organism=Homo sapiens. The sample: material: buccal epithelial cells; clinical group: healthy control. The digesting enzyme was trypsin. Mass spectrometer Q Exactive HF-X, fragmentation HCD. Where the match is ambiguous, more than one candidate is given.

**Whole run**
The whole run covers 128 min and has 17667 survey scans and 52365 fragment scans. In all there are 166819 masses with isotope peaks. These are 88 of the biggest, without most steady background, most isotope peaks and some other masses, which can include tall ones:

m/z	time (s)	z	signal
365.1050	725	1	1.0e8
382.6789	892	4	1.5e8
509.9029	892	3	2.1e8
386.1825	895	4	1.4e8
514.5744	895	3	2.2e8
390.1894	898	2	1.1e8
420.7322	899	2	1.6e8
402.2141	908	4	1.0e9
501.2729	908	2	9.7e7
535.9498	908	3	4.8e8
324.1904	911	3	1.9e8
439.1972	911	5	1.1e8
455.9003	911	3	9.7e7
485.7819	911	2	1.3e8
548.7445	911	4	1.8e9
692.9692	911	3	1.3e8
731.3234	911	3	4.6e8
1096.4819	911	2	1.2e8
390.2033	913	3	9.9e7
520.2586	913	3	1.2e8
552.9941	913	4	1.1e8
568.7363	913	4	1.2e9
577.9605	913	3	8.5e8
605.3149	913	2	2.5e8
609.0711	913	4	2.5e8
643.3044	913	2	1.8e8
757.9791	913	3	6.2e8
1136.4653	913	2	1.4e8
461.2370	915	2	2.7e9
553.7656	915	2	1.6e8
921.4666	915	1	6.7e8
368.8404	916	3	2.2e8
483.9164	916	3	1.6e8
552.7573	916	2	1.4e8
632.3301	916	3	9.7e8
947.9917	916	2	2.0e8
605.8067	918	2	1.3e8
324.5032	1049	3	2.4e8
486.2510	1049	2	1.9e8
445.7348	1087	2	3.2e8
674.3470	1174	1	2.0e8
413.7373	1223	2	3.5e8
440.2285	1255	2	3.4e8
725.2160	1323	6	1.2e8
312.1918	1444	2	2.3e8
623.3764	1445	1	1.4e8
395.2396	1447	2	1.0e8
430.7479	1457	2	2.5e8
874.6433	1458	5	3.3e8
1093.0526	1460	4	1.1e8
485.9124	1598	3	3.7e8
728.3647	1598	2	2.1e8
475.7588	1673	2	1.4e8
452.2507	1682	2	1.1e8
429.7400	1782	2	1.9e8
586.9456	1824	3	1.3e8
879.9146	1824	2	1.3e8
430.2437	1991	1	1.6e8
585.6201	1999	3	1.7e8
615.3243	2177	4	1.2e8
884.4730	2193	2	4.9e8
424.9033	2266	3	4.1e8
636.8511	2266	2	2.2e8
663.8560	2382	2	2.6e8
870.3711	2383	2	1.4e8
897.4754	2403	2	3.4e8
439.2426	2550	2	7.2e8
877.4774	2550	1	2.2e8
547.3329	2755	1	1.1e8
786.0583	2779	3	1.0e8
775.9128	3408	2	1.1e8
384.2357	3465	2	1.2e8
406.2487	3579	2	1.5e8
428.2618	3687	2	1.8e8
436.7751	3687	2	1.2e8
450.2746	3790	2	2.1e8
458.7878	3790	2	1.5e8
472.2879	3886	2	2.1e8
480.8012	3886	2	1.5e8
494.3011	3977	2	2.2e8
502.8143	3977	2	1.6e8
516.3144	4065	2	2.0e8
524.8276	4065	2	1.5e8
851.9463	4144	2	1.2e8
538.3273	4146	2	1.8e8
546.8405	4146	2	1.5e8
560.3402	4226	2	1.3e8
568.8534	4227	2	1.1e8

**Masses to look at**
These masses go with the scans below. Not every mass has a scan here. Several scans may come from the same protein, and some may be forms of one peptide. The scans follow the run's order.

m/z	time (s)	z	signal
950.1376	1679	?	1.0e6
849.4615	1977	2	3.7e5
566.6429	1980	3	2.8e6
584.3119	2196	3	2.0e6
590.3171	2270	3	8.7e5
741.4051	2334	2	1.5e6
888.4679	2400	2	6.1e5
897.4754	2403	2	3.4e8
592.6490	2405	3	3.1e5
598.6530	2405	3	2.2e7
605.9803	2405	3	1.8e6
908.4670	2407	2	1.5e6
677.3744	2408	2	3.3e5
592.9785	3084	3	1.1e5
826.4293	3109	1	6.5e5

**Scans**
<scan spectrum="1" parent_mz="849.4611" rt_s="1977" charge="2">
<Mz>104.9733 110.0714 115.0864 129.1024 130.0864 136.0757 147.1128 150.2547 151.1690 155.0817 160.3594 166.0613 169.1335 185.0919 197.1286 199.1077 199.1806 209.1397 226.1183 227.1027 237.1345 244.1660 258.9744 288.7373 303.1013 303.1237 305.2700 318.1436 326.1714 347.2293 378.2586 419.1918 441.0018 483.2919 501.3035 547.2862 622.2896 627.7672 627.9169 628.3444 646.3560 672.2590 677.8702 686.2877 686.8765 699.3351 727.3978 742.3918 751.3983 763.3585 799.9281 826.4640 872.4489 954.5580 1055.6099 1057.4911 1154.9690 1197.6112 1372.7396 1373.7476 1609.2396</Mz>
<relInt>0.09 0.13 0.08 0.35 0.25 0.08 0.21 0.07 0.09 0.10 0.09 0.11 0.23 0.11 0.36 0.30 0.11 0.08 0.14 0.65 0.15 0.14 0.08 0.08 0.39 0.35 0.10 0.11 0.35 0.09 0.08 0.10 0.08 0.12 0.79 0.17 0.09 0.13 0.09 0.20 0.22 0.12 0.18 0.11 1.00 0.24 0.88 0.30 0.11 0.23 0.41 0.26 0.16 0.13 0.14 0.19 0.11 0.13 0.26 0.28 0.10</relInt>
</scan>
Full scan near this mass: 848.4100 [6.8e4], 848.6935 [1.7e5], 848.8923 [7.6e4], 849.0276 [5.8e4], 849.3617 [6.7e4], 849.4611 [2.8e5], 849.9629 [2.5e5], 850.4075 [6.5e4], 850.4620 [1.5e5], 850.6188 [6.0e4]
Assignment: VPEPGYTKVPEPGSIK
Match confidence: 99%
Interpreted peaks: [(686.8765, "y13++"), (727.3978, "y7+"), (501.3035, "y5+"), (227.1027, "int(PE)"), (799.9281, "y15++"), (197.1286, "b2+"), (129.1024, "y1-H2O+"), (326.1714, "b3+"), (199.1077, "int(PE-CO)"), (742.3918, "y14-H2O++"), (1373.7476, "y13+ iso1"), (1372.7396, "y13+"), (826.4640, "y8+"), (130.0864, "y1-NH3+"), (169.1335, "a2+"), (646.3560, "int(PGYTKV)"), (147.1128, "y1+"), (677.8702, "y13-H2O++"), (547.2862, "int(PGYTK)"), (872.4489, "b8+"), (1055.6099, "y10+"), (954.5580, "y9+"), (1197.6112, "b11+"), (483.2919, "y5-H2O+"), (751.3983, "y14++"), (318.1436, "int(PGY)"), (419.1918, "int(PGYT)"), (155.0817, "int(PG)"), (347.2293, "y3+"), (136.0757, "Imm-Y")]

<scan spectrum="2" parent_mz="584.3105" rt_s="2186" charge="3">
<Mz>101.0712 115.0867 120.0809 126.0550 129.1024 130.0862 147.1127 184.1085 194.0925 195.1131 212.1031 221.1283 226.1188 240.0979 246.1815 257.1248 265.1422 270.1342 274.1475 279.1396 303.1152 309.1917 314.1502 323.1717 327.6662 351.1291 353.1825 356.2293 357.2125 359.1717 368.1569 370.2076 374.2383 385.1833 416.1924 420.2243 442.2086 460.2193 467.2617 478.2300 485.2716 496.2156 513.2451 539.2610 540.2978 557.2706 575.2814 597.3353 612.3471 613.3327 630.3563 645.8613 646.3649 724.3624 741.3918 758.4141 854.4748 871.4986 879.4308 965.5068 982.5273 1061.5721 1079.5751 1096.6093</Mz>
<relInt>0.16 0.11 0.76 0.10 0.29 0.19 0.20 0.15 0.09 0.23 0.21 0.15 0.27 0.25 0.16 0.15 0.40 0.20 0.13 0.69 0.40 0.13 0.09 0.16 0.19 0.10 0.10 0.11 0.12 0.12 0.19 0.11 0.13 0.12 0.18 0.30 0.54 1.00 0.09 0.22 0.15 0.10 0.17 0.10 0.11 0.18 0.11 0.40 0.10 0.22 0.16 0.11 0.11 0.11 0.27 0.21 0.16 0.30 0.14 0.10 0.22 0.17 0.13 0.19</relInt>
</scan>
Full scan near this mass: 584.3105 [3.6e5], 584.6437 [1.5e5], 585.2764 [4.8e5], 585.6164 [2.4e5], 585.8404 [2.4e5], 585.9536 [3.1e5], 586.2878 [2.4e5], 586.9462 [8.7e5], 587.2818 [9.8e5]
Assignment: (-17.03)-QTFTPPPQLQQQQVK
Match confidence: 99%
Interpreted peaks: [(120.0809, "Imm-F"), (597.3353, "y10++"), (420.2243, "int(PPPQ)"), (871.4986, "y7+"), (129.1024, "y1-H2O+"), (741.3918, "y6-NH3+"), (613.3327, "y5-NH3+"), (982.5273, "y8-NH3+"), (758.4141, "y6+"), (147.1127, "y1+"), (1096.6093, "y9+"), (130.0862, "y1-NH3+"), (513.2451, "int(QQQQ)"), (323.1717, "int(PPQ)"), (101.0712, "Imm-Q"), (246.1815, "y2+"), (854.4748, "y7-NH3+"), (630.3563, "y5+"), (485.2716, "y4-NH3+"), (374.2383, "y3+"), (1079.5751, "y9-NH3+"), (385.1833, "int(QQQ)"), (357.2125, "y3-NH3+"), (356.2293, "y3-H2O+"), (646.3649, "y11++ iso1"), (540.2978, "y9-NH3++"), (645.8613, "y11++"), (370.2076, "int(QLQ)"), (467.2617, "int(PQLQ)")]

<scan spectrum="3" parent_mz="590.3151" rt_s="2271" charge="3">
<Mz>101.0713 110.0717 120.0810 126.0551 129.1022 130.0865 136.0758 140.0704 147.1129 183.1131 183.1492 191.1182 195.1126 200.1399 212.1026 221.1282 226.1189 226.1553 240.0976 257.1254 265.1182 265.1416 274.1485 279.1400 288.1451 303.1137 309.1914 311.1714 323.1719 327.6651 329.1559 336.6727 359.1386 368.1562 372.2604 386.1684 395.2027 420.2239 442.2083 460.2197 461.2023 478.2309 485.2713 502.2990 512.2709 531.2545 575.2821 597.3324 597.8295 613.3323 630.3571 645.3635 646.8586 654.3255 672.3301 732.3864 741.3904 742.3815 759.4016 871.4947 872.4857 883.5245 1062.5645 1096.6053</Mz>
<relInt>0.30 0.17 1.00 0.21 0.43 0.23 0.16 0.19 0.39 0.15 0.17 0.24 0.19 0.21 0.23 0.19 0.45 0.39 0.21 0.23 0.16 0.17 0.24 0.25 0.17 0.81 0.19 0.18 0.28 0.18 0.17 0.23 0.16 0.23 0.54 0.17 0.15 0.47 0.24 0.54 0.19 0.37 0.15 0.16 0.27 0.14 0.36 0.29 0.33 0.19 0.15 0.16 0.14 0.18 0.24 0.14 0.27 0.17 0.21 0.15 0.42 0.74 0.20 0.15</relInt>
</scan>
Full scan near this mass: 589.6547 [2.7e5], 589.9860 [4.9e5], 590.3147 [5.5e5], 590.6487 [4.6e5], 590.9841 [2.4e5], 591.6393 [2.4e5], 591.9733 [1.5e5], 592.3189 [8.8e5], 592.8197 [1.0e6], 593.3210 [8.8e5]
Assignment: QTFTPPPQLQ(+0.98)QQQVK
Match confidence: 95%
Interpreted peaks: [(120.0810, "Imm-F"), (460.2197, "b4-H2O+"), (420.2239, "int(PPPQ)"), (129.1022, "y1-H2O+"), (872.4857, "y7+"), (147.1129, "y1+"), (478.2309, "b4+"), (575.2821, "b5+"), (597.8295, "y10++"), (101.0713, "a1+"), (323.1719, "int(PPQ)"), (672.3301, "b6+"), (130.0865, "y1-NH3+"), (212.1026, "b2-H2O+"), (759.4016, "y6+"), (461.2023, "b4-NH3+"), (613.3323, "y5-NH3+"), (654.3255, "b6-H2O+"), (386.1684, "int(Q(+0.98)QQ)"), (742.3815, "y6-NH3+"), (502.2990, "y4+"), (485.2713, "y4-NH3+"), (630.3571, "y5+")]

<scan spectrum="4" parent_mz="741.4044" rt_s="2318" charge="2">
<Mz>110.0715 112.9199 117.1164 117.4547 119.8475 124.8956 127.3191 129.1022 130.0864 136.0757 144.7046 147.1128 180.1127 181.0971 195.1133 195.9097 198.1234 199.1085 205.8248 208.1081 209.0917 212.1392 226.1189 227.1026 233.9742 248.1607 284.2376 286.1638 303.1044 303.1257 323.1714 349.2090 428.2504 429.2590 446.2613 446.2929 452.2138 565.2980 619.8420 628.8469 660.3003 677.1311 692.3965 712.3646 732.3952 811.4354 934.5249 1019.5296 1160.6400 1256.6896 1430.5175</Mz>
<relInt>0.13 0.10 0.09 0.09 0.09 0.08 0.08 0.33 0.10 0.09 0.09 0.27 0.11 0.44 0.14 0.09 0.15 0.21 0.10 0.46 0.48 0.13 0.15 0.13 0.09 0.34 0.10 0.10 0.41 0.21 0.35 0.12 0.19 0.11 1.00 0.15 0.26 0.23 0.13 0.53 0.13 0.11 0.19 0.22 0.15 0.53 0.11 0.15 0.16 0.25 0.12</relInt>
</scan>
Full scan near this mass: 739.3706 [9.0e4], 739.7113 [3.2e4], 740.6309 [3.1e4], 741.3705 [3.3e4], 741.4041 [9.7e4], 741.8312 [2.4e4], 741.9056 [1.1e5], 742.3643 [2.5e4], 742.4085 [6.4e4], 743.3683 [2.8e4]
Assignment: QPPPQEIFVPTTK
Match confidence: 99%
Interpreted peaks: [(446.2613, "y4+"), (628.8469, "y11++"), (209.0917, "b2-NH3+"), (208.1081, "b2-H2O+"), (181.0971, "int(PT-H2O)"), (323.1714, "b3+"), (248.1607, "y2+"), (129.1022, "y1-H2O+"), (147.1128, "y1+"), (452.2138, "int(PPQE)"), (1256.6896, "y11+"), (565.2980, "int(PPQEI)"), (712.3646, "int(PPQEIF)"), (199.1085, "int(PT)"), (428.2504, "y4-H2O+"), (692.3965, "y6+"), (198.1234, "a2+"), (732.3952, "parent-H2O++"), (1019.5296, "b9-NH3+"), (226.1189, "b2+"), (195.1133, "int(PP)"), (619.8420, "y11-H2O++"), (660.3003, "b6-NH3+"), (349.2090, "y3+"), (934.5249, "y8+"), (130.0864, "y1-NH3+")]

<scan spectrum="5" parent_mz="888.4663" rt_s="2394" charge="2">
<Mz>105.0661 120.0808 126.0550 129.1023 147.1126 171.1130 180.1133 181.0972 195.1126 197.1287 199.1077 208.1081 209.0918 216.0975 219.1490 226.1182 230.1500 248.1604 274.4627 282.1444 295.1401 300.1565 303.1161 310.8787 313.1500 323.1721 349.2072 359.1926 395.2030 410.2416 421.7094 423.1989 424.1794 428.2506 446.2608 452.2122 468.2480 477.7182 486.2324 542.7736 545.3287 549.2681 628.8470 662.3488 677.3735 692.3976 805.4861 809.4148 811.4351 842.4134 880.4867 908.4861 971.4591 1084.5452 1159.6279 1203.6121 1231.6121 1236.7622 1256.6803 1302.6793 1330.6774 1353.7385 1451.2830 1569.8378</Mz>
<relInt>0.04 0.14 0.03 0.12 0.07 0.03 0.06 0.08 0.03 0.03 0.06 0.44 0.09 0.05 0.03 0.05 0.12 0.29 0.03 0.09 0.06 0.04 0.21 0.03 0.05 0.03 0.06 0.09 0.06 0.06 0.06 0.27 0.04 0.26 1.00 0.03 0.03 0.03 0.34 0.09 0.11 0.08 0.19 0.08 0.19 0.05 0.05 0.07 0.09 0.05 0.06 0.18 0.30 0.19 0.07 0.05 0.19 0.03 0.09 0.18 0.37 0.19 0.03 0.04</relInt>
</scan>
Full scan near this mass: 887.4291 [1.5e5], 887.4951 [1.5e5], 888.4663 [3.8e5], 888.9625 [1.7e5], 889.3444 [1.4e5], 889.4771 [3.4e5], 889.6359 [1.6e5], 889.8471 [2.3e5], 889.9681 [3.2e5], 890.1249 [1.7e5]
Against scan 4, the neutral mass is about 294.12 Da heavier. Recurring here: that scan's b2+, y1+, y2+, y3+, y4+, y6+, y11+ and y11++.
Assignment: QPS(-18.01)QPPPQEIFVPTTK
Match confidence: 60%
Alternatives: PQS(-18.01)QPPPQEIFVPTTK (confidence 5%); none of these (confidence 35%)
The order of two neighbouring residues is in doubt.
Interpreted peaks, taking the likeliest candidate: [(446.2608, "y4+"), (208.1081, "b2-H2O+"), (1330.6774, "b12+"), (971.4591, "b9+"), (248.1604, "y2+"), (423.1989, "b4+"), (428.2506, "y4-H2O+"), (1084.5452, "b10+"), (677.3735, "y12++"), (1231.6121, "b11+"), (1353.7385, "y12+"), (628.8470, "y11++"), (1302.6793, "a12+"), (120.0808, "Imm-F"), (230.1500, "y2-H2O+"), (129.1023, "y1-H2O+"), (545.3287, "y5+"), (282.1444, "int(PTT-H2O)"), (1256.6803, "y11+"), (209.0918, "b2-NH3+"), (181.0972, "int(PT-H2O)"), (549.2681, "int(PPPQE)"), (662.3488, "int(PPPQEI)"), (147.1126, "y1+"), (1159.6279, "y10+"), (295.1401, "b3+"), (349.2072, "y3+"), (199.1077, "int(PT)"), (395.2030, "a4+"), (842.4134, "b8+"), (805.4861, "y7+"), (692.3976, "y6+"), (226.1182, "b2+"), (1203.6121, "a11+"), (300.1565, "int(PTT)"), (452.2122, "int(PPQE)"), (468.2480, "int(PQEI)"), (171.1130, "int(PT-CO)"), (195.1126, "int(PP)"), (197.1287, "int(VP)"), (323.1721, "int(QPP)")]

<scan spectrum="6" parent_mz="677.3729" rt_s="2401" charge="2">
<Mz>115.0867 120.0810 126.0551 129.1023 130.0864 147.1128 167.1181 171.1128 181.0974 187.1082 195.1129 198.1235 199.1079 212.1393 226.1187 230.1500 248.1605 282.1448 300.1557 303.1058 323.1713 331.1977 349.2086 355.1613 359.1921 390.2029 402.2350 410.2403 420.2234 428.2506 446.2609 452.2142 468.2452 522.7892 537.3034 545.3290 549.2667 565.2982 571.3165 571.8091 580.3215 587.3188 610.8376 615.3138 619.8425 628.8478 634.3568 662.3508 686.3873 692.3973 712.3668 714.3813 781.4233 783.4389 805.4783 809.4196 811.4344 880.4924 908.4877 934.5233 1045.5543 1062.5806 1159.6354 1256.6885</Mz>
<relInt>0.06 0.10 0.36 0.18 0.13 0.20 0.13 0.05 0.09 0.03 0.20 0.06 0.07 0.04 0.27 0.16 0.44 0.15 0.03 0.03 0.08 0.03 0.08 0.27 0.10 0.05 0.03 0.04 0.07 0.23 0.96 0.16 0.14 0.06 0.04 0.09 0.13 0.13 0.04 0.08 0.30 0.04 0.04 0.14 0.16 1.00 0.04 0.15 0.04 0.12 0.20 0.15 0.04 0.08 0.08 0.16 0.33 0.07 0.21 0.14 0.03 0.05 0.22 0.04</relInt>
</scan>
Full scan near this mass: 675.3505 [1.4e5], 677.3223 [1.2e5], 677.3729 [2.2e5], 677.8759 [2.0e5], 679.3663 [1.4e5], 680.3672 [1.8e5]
Compared with scan 4, the neutral mass is about 128.06 Da lighter. The peaks in common include that scan's y1+, y2+, y3+, y4+, y6+, y8+, y11+ and y11++. Shifted by that mass: that scan's b3+ to 195.1129 (b2+ here).
Assignment: PPPQEIFVPTTK
Match confidence: 99%
Interpreted peaks: [(628.8478, "y11++"), (446.2609, "y4+"), (248.1605, "y2+"), (580.3215, "y10++"), (355.1613, "int(PQE)"), (226.1187, "int(PQ)"), (428.2506, "y4-H2O+"), (1159.6354, "y10+"), (908.4877, "b8+"), (147.1128, "y1+"), (712.3668, "int(PPQEIF)"), (195.1129, "b2+"), (129.1023, "y1-H2O+"), (452.2142, "int(PPQE)"), (619.8425, "y11-H2O++"), (230.1500, "y2-H2O+"), (809.4196, "b7+"), (662.3508, "b6+"), (714.3813, "int(PQEIFV)"), (282.1448, "int(PTT-H2O)"), (615.3138, "int(PQEIF)"), (468.2452, "int(PQEI)"), (934.5233, "y8+"), (565.2982, "int(PPQEI)"), (549.2667, "b5+"), (167.1181, "a2+"), (130.0864, "y1-NH3+"), (692.3973, "y6+"), (120.0810, "Imm-F"), (181.0974, "int(PT-H2O)"), (545.3290, "y5+"), (349.2086, "y3+"), (805.4783, "y7+"), (571.8091, "y10-NH3++"), (323.1713, "int(PPQ)"), (880.4924, "a8+"), (420.2234, "b4+"), (199.1079, "int(PT)"), (522.7892, "y9-H2O++"), (198.1235, "int(PQ-CO)"), (1062.5806, "y9+"), (171.1128, "int(PT-CO)"), (390.2029, "int(EIF)"), (1256.6885, "y11+"), (781.4233, "a7+"), (571.3165, "y10-H2O++"), (634.3568, "a6+"), (1045.5543, "y9-NH3+"), (300.1557, "int(PTT)"), (331.1977, "y3-H2O+")]

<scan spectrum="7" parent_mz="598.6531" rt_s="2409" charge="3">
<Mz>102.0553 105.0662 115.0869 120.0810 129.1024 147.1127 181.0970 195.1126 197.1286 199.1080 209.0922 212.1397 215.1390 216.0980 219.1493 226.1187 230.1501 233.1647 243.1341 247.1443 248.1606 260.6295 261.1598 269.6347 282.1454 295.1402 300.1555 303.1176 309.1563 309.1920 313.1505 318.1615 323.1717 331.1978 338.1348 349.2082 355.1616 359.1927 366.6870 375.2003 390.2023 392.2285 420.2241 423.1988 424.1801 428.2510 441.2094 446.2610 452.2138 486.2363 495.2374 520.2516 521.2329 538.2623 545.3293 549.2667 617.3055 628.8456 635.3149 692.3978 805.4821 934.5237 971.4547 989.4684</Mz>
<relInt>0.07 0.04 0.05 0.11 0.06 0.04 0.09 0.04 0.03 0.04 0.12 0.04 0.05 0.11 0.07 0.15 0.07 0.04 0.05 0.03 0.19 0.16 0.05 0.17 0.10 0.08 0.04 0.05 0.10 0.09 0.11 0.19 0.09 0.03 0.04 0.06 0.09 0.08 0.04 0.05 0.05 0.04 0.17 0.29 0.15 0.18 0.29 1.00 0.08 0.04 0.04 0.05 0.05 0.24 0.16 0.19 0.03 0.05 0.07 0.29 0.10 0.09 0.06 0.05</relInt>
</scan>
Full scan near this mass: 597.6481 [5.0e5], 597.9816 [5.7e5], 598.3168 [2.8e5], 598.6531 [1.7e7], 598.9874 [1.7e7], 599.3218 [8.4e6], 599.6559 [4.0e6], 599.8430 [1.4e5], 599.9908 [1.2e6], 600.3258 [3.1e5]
Against scan 4, the neutral mass is about 312.14 Da heavier. Recurring here: that scan's b2+, y1+, y2+, y3+, y4+, y6+, y8+ and y11++. Moved by the same mass: that scan's b3+ to 635.3149 (b6+ here).
Assignment: QPSQPPPQEIFVPTTK
Match confidence: 98%
Interpreted peaks: [(446.2610, "y4+"), (441.2094, "b4+"), (692.3978, "y6+"), (423.1988, "b4-H2O+"), (538.2623, "b5+"), (549.2667, "int(PPPQE)"), (248.1606, "y2+"), (428.2510, "y4-H2O+"), (420.2241, "int(QPPP)"), (545.3293, "y5+"), (226.1187, "b2+"), (424.1801, "b4-NH3+"), (209.0922, "b2-NH3+"), (216.0980, "int(SQ)"), (120.0810, "Imm-F"), (313.1505, "b3+"), (805.4821, "y7+"), (282.1454, "int(PTT-H2O)"), (181.0970, "int(PT-H2O)"), (323.1717, "int(QPP)"), (355.1616, "int(PQE)"), (934.5237, "y8+"), (452.2138, "int(PPQE)"), (295.1402, "b3-H2O+"), (635.3149, "b6+"), (230.1501, "y2-H2O+"), (102.0553, "Imm-E"), (219.1493, "int(FV-CO)"), (349.2082, "y3+"), (129.1024, "y1-H2O+"), (971.4547, "b9-H2O+"), (520.2516, "b5-H2O+"), (215.1390, "int(EI-CO)"), (521.2329, "b5-NH3+"), (390.2023, "int(EIF)"), (261.1598, "int(IF)"), (989.4684, "b9+"), (243.1341, "int(EI)"), (628.8456, "y11++"), (300.1555, "int(PTT)"), (199.1080, "int(PT)"), (233.1647, "int(IF-CO)"), (147.1127, "y1+"), (195.1126, "int(PP)"), (331.1978, "y3-H2O+"), (197.1286, "int(VP)"), (617.3055, "b6-H2O+"), (247.1443, "int(FV)")]

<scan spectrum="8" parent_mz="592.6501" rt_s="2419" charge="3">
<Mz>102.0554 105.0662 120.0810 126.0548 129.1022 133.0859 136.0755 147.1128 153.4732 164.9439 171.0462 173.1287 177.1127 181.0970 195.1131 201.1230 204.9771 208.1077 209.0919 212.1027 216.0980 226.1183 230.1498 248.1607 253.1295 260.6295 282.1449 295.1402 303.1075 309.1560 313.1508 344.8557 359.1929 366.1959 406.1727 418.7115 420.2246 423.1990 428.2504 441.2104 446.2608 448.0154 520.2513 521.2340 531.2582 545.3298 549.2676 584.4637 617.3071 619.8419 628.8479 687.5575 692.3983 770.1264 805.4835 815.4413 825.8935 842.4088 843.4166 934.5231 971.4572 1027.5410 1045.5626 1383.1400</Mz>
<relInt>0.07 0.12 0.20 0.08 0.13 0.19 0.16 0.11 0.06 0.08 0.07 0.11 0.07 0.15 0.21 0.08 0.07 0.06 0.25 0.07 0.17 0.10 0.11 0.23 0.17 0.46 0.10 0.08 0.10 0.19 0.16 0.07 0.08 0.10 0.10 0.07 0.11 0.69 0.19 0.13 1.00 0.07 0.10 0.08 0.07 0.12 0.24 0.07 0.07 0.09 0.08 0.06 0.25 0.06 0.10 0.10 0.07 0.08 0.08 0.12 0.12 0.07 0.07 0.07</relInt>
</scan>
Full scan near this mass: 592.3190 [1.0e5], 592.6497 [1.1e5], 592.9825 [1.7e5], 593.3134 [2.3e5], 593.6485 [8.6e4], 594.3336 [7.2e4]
Assignment: unassigned

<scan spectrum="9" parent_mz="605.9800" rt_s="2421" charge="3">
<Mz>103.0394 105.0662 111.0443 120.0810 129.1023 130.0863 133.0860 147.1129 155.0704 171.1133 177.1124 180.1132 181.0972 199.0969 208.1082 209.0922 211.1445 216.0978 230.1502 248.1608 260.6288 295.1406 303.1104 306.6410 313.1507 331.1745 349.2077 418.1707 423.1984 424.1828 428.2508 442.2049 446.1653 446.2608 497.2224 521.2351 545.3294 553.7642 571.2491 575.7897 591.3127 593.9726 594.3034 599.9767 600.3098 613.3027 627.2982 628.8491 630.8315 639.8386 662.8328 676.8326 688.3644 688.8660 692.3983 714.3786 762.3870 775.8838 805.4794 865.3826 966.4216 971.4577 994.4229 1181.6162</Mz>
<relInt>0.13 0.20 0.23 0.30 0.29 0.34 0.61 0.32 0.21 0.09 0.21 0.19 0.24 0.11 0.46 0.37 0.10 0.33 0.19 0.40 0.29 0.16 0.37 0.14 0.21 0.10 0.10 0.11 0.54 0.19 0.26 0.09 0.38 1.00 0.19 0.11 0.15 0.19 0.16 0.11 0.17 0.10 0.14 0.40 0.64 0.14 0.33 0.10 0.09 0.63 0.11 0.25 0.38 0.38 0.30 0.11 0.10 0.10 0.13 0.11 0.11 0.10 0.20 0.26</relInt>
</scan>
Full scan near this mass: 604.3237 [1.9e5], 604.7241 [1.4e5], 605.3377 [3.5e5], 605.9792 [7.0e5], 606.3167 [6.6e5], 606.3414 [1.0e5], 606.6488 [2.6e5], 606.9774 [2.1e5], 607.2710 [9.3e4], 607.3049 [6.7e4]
Compared with scan 7, the neutral mass is about 21.98 Da heavier. The peaks in common include scan 7's b3+, y1+, y2+, y3+, y4+, y5+, y6+ and y7+. Shifted by that mass, divided by the ion's charge: that scan's y11++ to 639.8386.
Assignment: QPSQPPPQEIFVPTTK + a sodium ion in place of a proton (+21.982 Da) (site open)
Match confidence: 90%
Interpreted peaks: [(446.2608, "y4+"), (600.3098, "parent-NH3+++"), (639.8386, "y11++"), (423.1984, "b4-H2O+"), (208.1082, "b2-H2O+"), (248.1608, "y2+"), (599.9767, "parent-H2O+++"), (688.8660, "y12++ iso1"), (688.3644, "y12++"), (209.0922, "b2-NH3+"), (130.0863, "y1-NH3+"), (216.0978, "int(SQ)"), (147.1129, "y1+"), (120.0810, "Imm-F"), (692.3983, "y6+"), (129.1023, "y1-H2O+"), (428.2508, "y4-H2O+"), (1181.6162, "y10+"), (313.1507, "b3+"), (994.4229, "b9-NH3+"), (424.1828, "b4-NH3+"), (230.1502, "y2-H2O+"), (591.3127, "y10++"), (295.1406, "b3-H2O+"), (571.2491, "int(PPPQE(+21.98))"), (545.3294, "y5+"), (805.4794, "y7+"), (521.2351, "b5-NH3+"), (349.2077, "y3+"), (630.8315, "y11-H2O++")]

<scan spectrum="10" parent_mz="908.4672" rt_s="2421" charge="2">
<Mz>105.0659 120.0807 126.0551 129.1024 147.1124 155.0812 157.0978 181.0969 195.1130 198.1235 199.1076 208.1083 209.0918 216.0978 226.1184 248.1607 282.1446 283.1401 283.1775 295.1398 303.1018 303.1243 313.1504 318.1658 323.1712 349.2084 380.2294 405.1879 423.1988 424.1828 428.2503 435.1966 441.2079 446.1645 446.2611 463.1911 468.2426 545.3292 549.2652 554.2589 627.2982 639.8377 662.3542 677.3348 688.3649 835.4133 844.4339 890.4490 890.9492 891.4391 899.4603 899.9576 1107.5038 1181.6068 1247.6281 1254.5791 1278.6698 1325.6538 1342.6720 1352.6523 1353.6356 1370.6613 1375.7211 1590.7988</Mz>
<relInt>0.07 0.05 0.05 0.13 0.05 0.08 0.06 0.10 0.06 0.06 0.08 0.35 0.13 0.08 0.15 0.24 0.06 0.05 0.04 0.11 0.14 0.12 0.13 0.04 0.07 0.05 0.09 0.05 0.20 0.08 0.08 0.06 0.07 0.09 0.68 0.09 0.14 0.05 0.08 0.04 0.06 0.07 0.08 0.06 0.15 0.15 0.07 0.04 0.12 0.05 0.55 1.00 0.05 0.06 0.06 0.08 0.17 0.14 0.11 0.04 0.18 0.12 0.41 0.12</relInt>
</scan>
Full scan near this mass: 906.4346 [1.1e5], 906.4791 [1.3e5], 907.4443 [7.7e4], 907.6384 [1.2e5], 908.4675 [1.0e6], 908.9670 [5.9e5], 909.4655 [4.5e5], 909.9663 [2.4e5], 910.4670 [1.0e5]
The same neutral mass as scan 9, at another charge and at about the same time. Shared peaks include that scan's y1+, y2+, y3+, y4+, y5+, y10+, y11++ and y12++.
Assignment: QPSQPPPQEIFVPTTK, carrying a sodium ion in place of a proton (+21.982 Da) at an undetermined site
Match confidence: 90%
Interpreted peaks: [(899.9576, "parent-NH3++"), (446.2611, "y4+"), (899.4603, "parent-H2O++"), (1375.7211, "y12+"), (208.1083, "b2-H2O+"), (248.1607, "y2+"), (423.1988, "b4-H2O+"), (1353.6356, "b12-NH3+"), (1278.6698, "y11+"), (226.1184, "b2+"), (688.3649, "y12++"), (129.1024, "y1-H2O+"), (209.0918, "b2-NH3+"), (313.1504, "b3+"), (1370.6613, "b12+"), (1590.7988, "y14+"), (1342.6720, "a12+"), (295.1398, "b3-H2O+"), (181.0969, "int(PT-H2O)"), (428.2503, "y4-H2O+"), (199.1076, "int(PT)"), (424.1828, "b4-NH3+"), (1254.5791, "b11-NH3+"), (216.0978, "int(SQ)"), (639.8377, "y11++"), (323.1712, "int(QPP)"), (441.2079, "b4+"), (844.4339, "y15++"), (1181.6068, "y10+"), (198.1235, "a2+"), (195.1130, "int(PP)"), (545.3292, "y5+"), (147.1124, "y1+"), (1107.5038, "b10-NH3+"), (120.0807, "Imm-F"), (349.2084, "y3+"), (1352.6523, "b12-H2O+")]

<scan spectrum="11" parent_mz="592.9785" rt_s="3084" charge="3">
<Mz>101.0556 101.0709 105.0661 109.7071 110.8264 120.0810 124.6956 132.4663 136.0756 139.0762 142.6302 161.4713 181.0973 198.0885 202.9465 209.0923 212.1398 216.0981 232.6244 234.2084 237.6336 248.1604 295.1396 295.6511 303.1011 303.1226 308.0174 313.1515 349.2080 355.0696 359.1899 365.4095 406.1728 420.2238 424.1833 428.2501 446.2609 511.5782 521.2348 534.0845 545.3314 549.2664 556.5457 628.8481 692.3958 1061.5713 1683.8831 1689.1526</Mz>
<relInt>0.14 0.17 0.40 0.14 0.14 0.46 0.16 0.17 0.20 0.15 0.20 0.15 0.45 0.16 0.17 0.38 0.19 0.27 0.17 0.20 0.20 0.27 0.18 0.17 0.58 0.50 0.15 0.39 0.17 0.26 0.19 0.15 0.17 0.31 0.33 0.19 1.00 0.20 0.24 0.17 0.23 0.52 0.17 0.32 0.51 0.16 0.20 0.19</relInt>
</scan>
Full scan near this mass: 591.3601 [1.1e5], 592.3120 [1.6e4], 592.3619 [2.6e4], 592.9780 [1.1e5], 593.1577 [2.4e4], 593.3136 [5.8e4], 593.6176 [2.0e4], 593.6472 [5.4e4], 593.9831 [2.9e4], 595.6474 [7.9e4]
Against scan 7, this peptide measures about 17.02 Da lighter. Shared peaks include that scan's y2+, y3+, y4+, y5+, y6+ and y11++. Moved by the same mass: scan 7's b2+ to 209.0923, b4+ to 424.1833, b5+ to 521.2348.
Assignment: (-17.03)-QPSQPPPQEIFVPTTK
Match confidence: 99%
Interpreted peaks: [(446.2609, "y4+"), (549.2664, "int(PPPQE)"), (692.3958, "y6+"), (120.0810, "Imm-F"), (181.0973, "a2+"), (313.1515, "int(PSQ)"), (209.0923, "b2+"), (424.1833, "b4+"), (628.8481, "y11++"), (420.2238, "int(QPPP)"), (248.1604, "y2+"), (521.2348, "b5+"), (545.3314, "y5+"), (428.2501, "y4-H2O+"), (295.1396, "int(PSQ-H2O)"), (349.2080, "y3+"), (406.1728, "b4-H2O+"), (101.0709, "Imm-Q")]

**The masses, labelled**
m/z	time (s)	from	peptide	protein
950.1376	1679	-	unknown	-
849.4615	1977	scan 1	VPEPGYTKVPEPGSIK	SPRR3
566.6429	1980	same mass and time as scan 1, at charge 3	VPEPGYTKVPEPGSIK	SPRR3
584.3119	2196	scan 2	(-17.03)-QTFTPPPQLQQQQVK	SPRR3
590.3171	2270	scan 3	QTFTPPPQLQ(+0.98)QQQVK	SPRR3
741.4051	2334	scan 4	QPPPQEIFVPTTK	SPRR3
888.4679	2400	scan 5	QPS(-18.01)QPPPQEIFVPTTK (uncertain)	SPRR3, if the peptide is right
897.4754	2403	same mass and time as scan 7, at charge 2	QPSQPPPQEIFVPTTK	SPRR3
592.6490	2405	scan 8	unknown	-
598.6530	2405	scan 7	QPSQPPPQEIFVPTTK	SPRR3
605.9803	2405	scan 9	QPSQPPPQEIFVPTTK plus a sodium ion in place of a proton (+21.982 Da), site not determined	SPRR3
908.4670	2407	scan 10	QPSQPPPQEIFVPTTK plus a sodium ion in place of a proton (+21.982 Da), site not determined	SPRR3
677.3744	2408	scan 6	PPPQEIFVPTTK	SPRR3
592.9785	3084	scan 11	(-17.03)-QPSQPPPQEIFVPTTK	SPRR3
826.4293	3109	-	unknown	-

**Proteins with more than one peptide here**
- Scans 1, 2, 3, 4, 6, 7, 9, 10 and 11: 5 peptides of Small proline-rich protein 3 (SPRR3, Q9UBC9). These scans cover residues 8-38 and 101-116 of its 169 residues. Scan 5 may belong here too.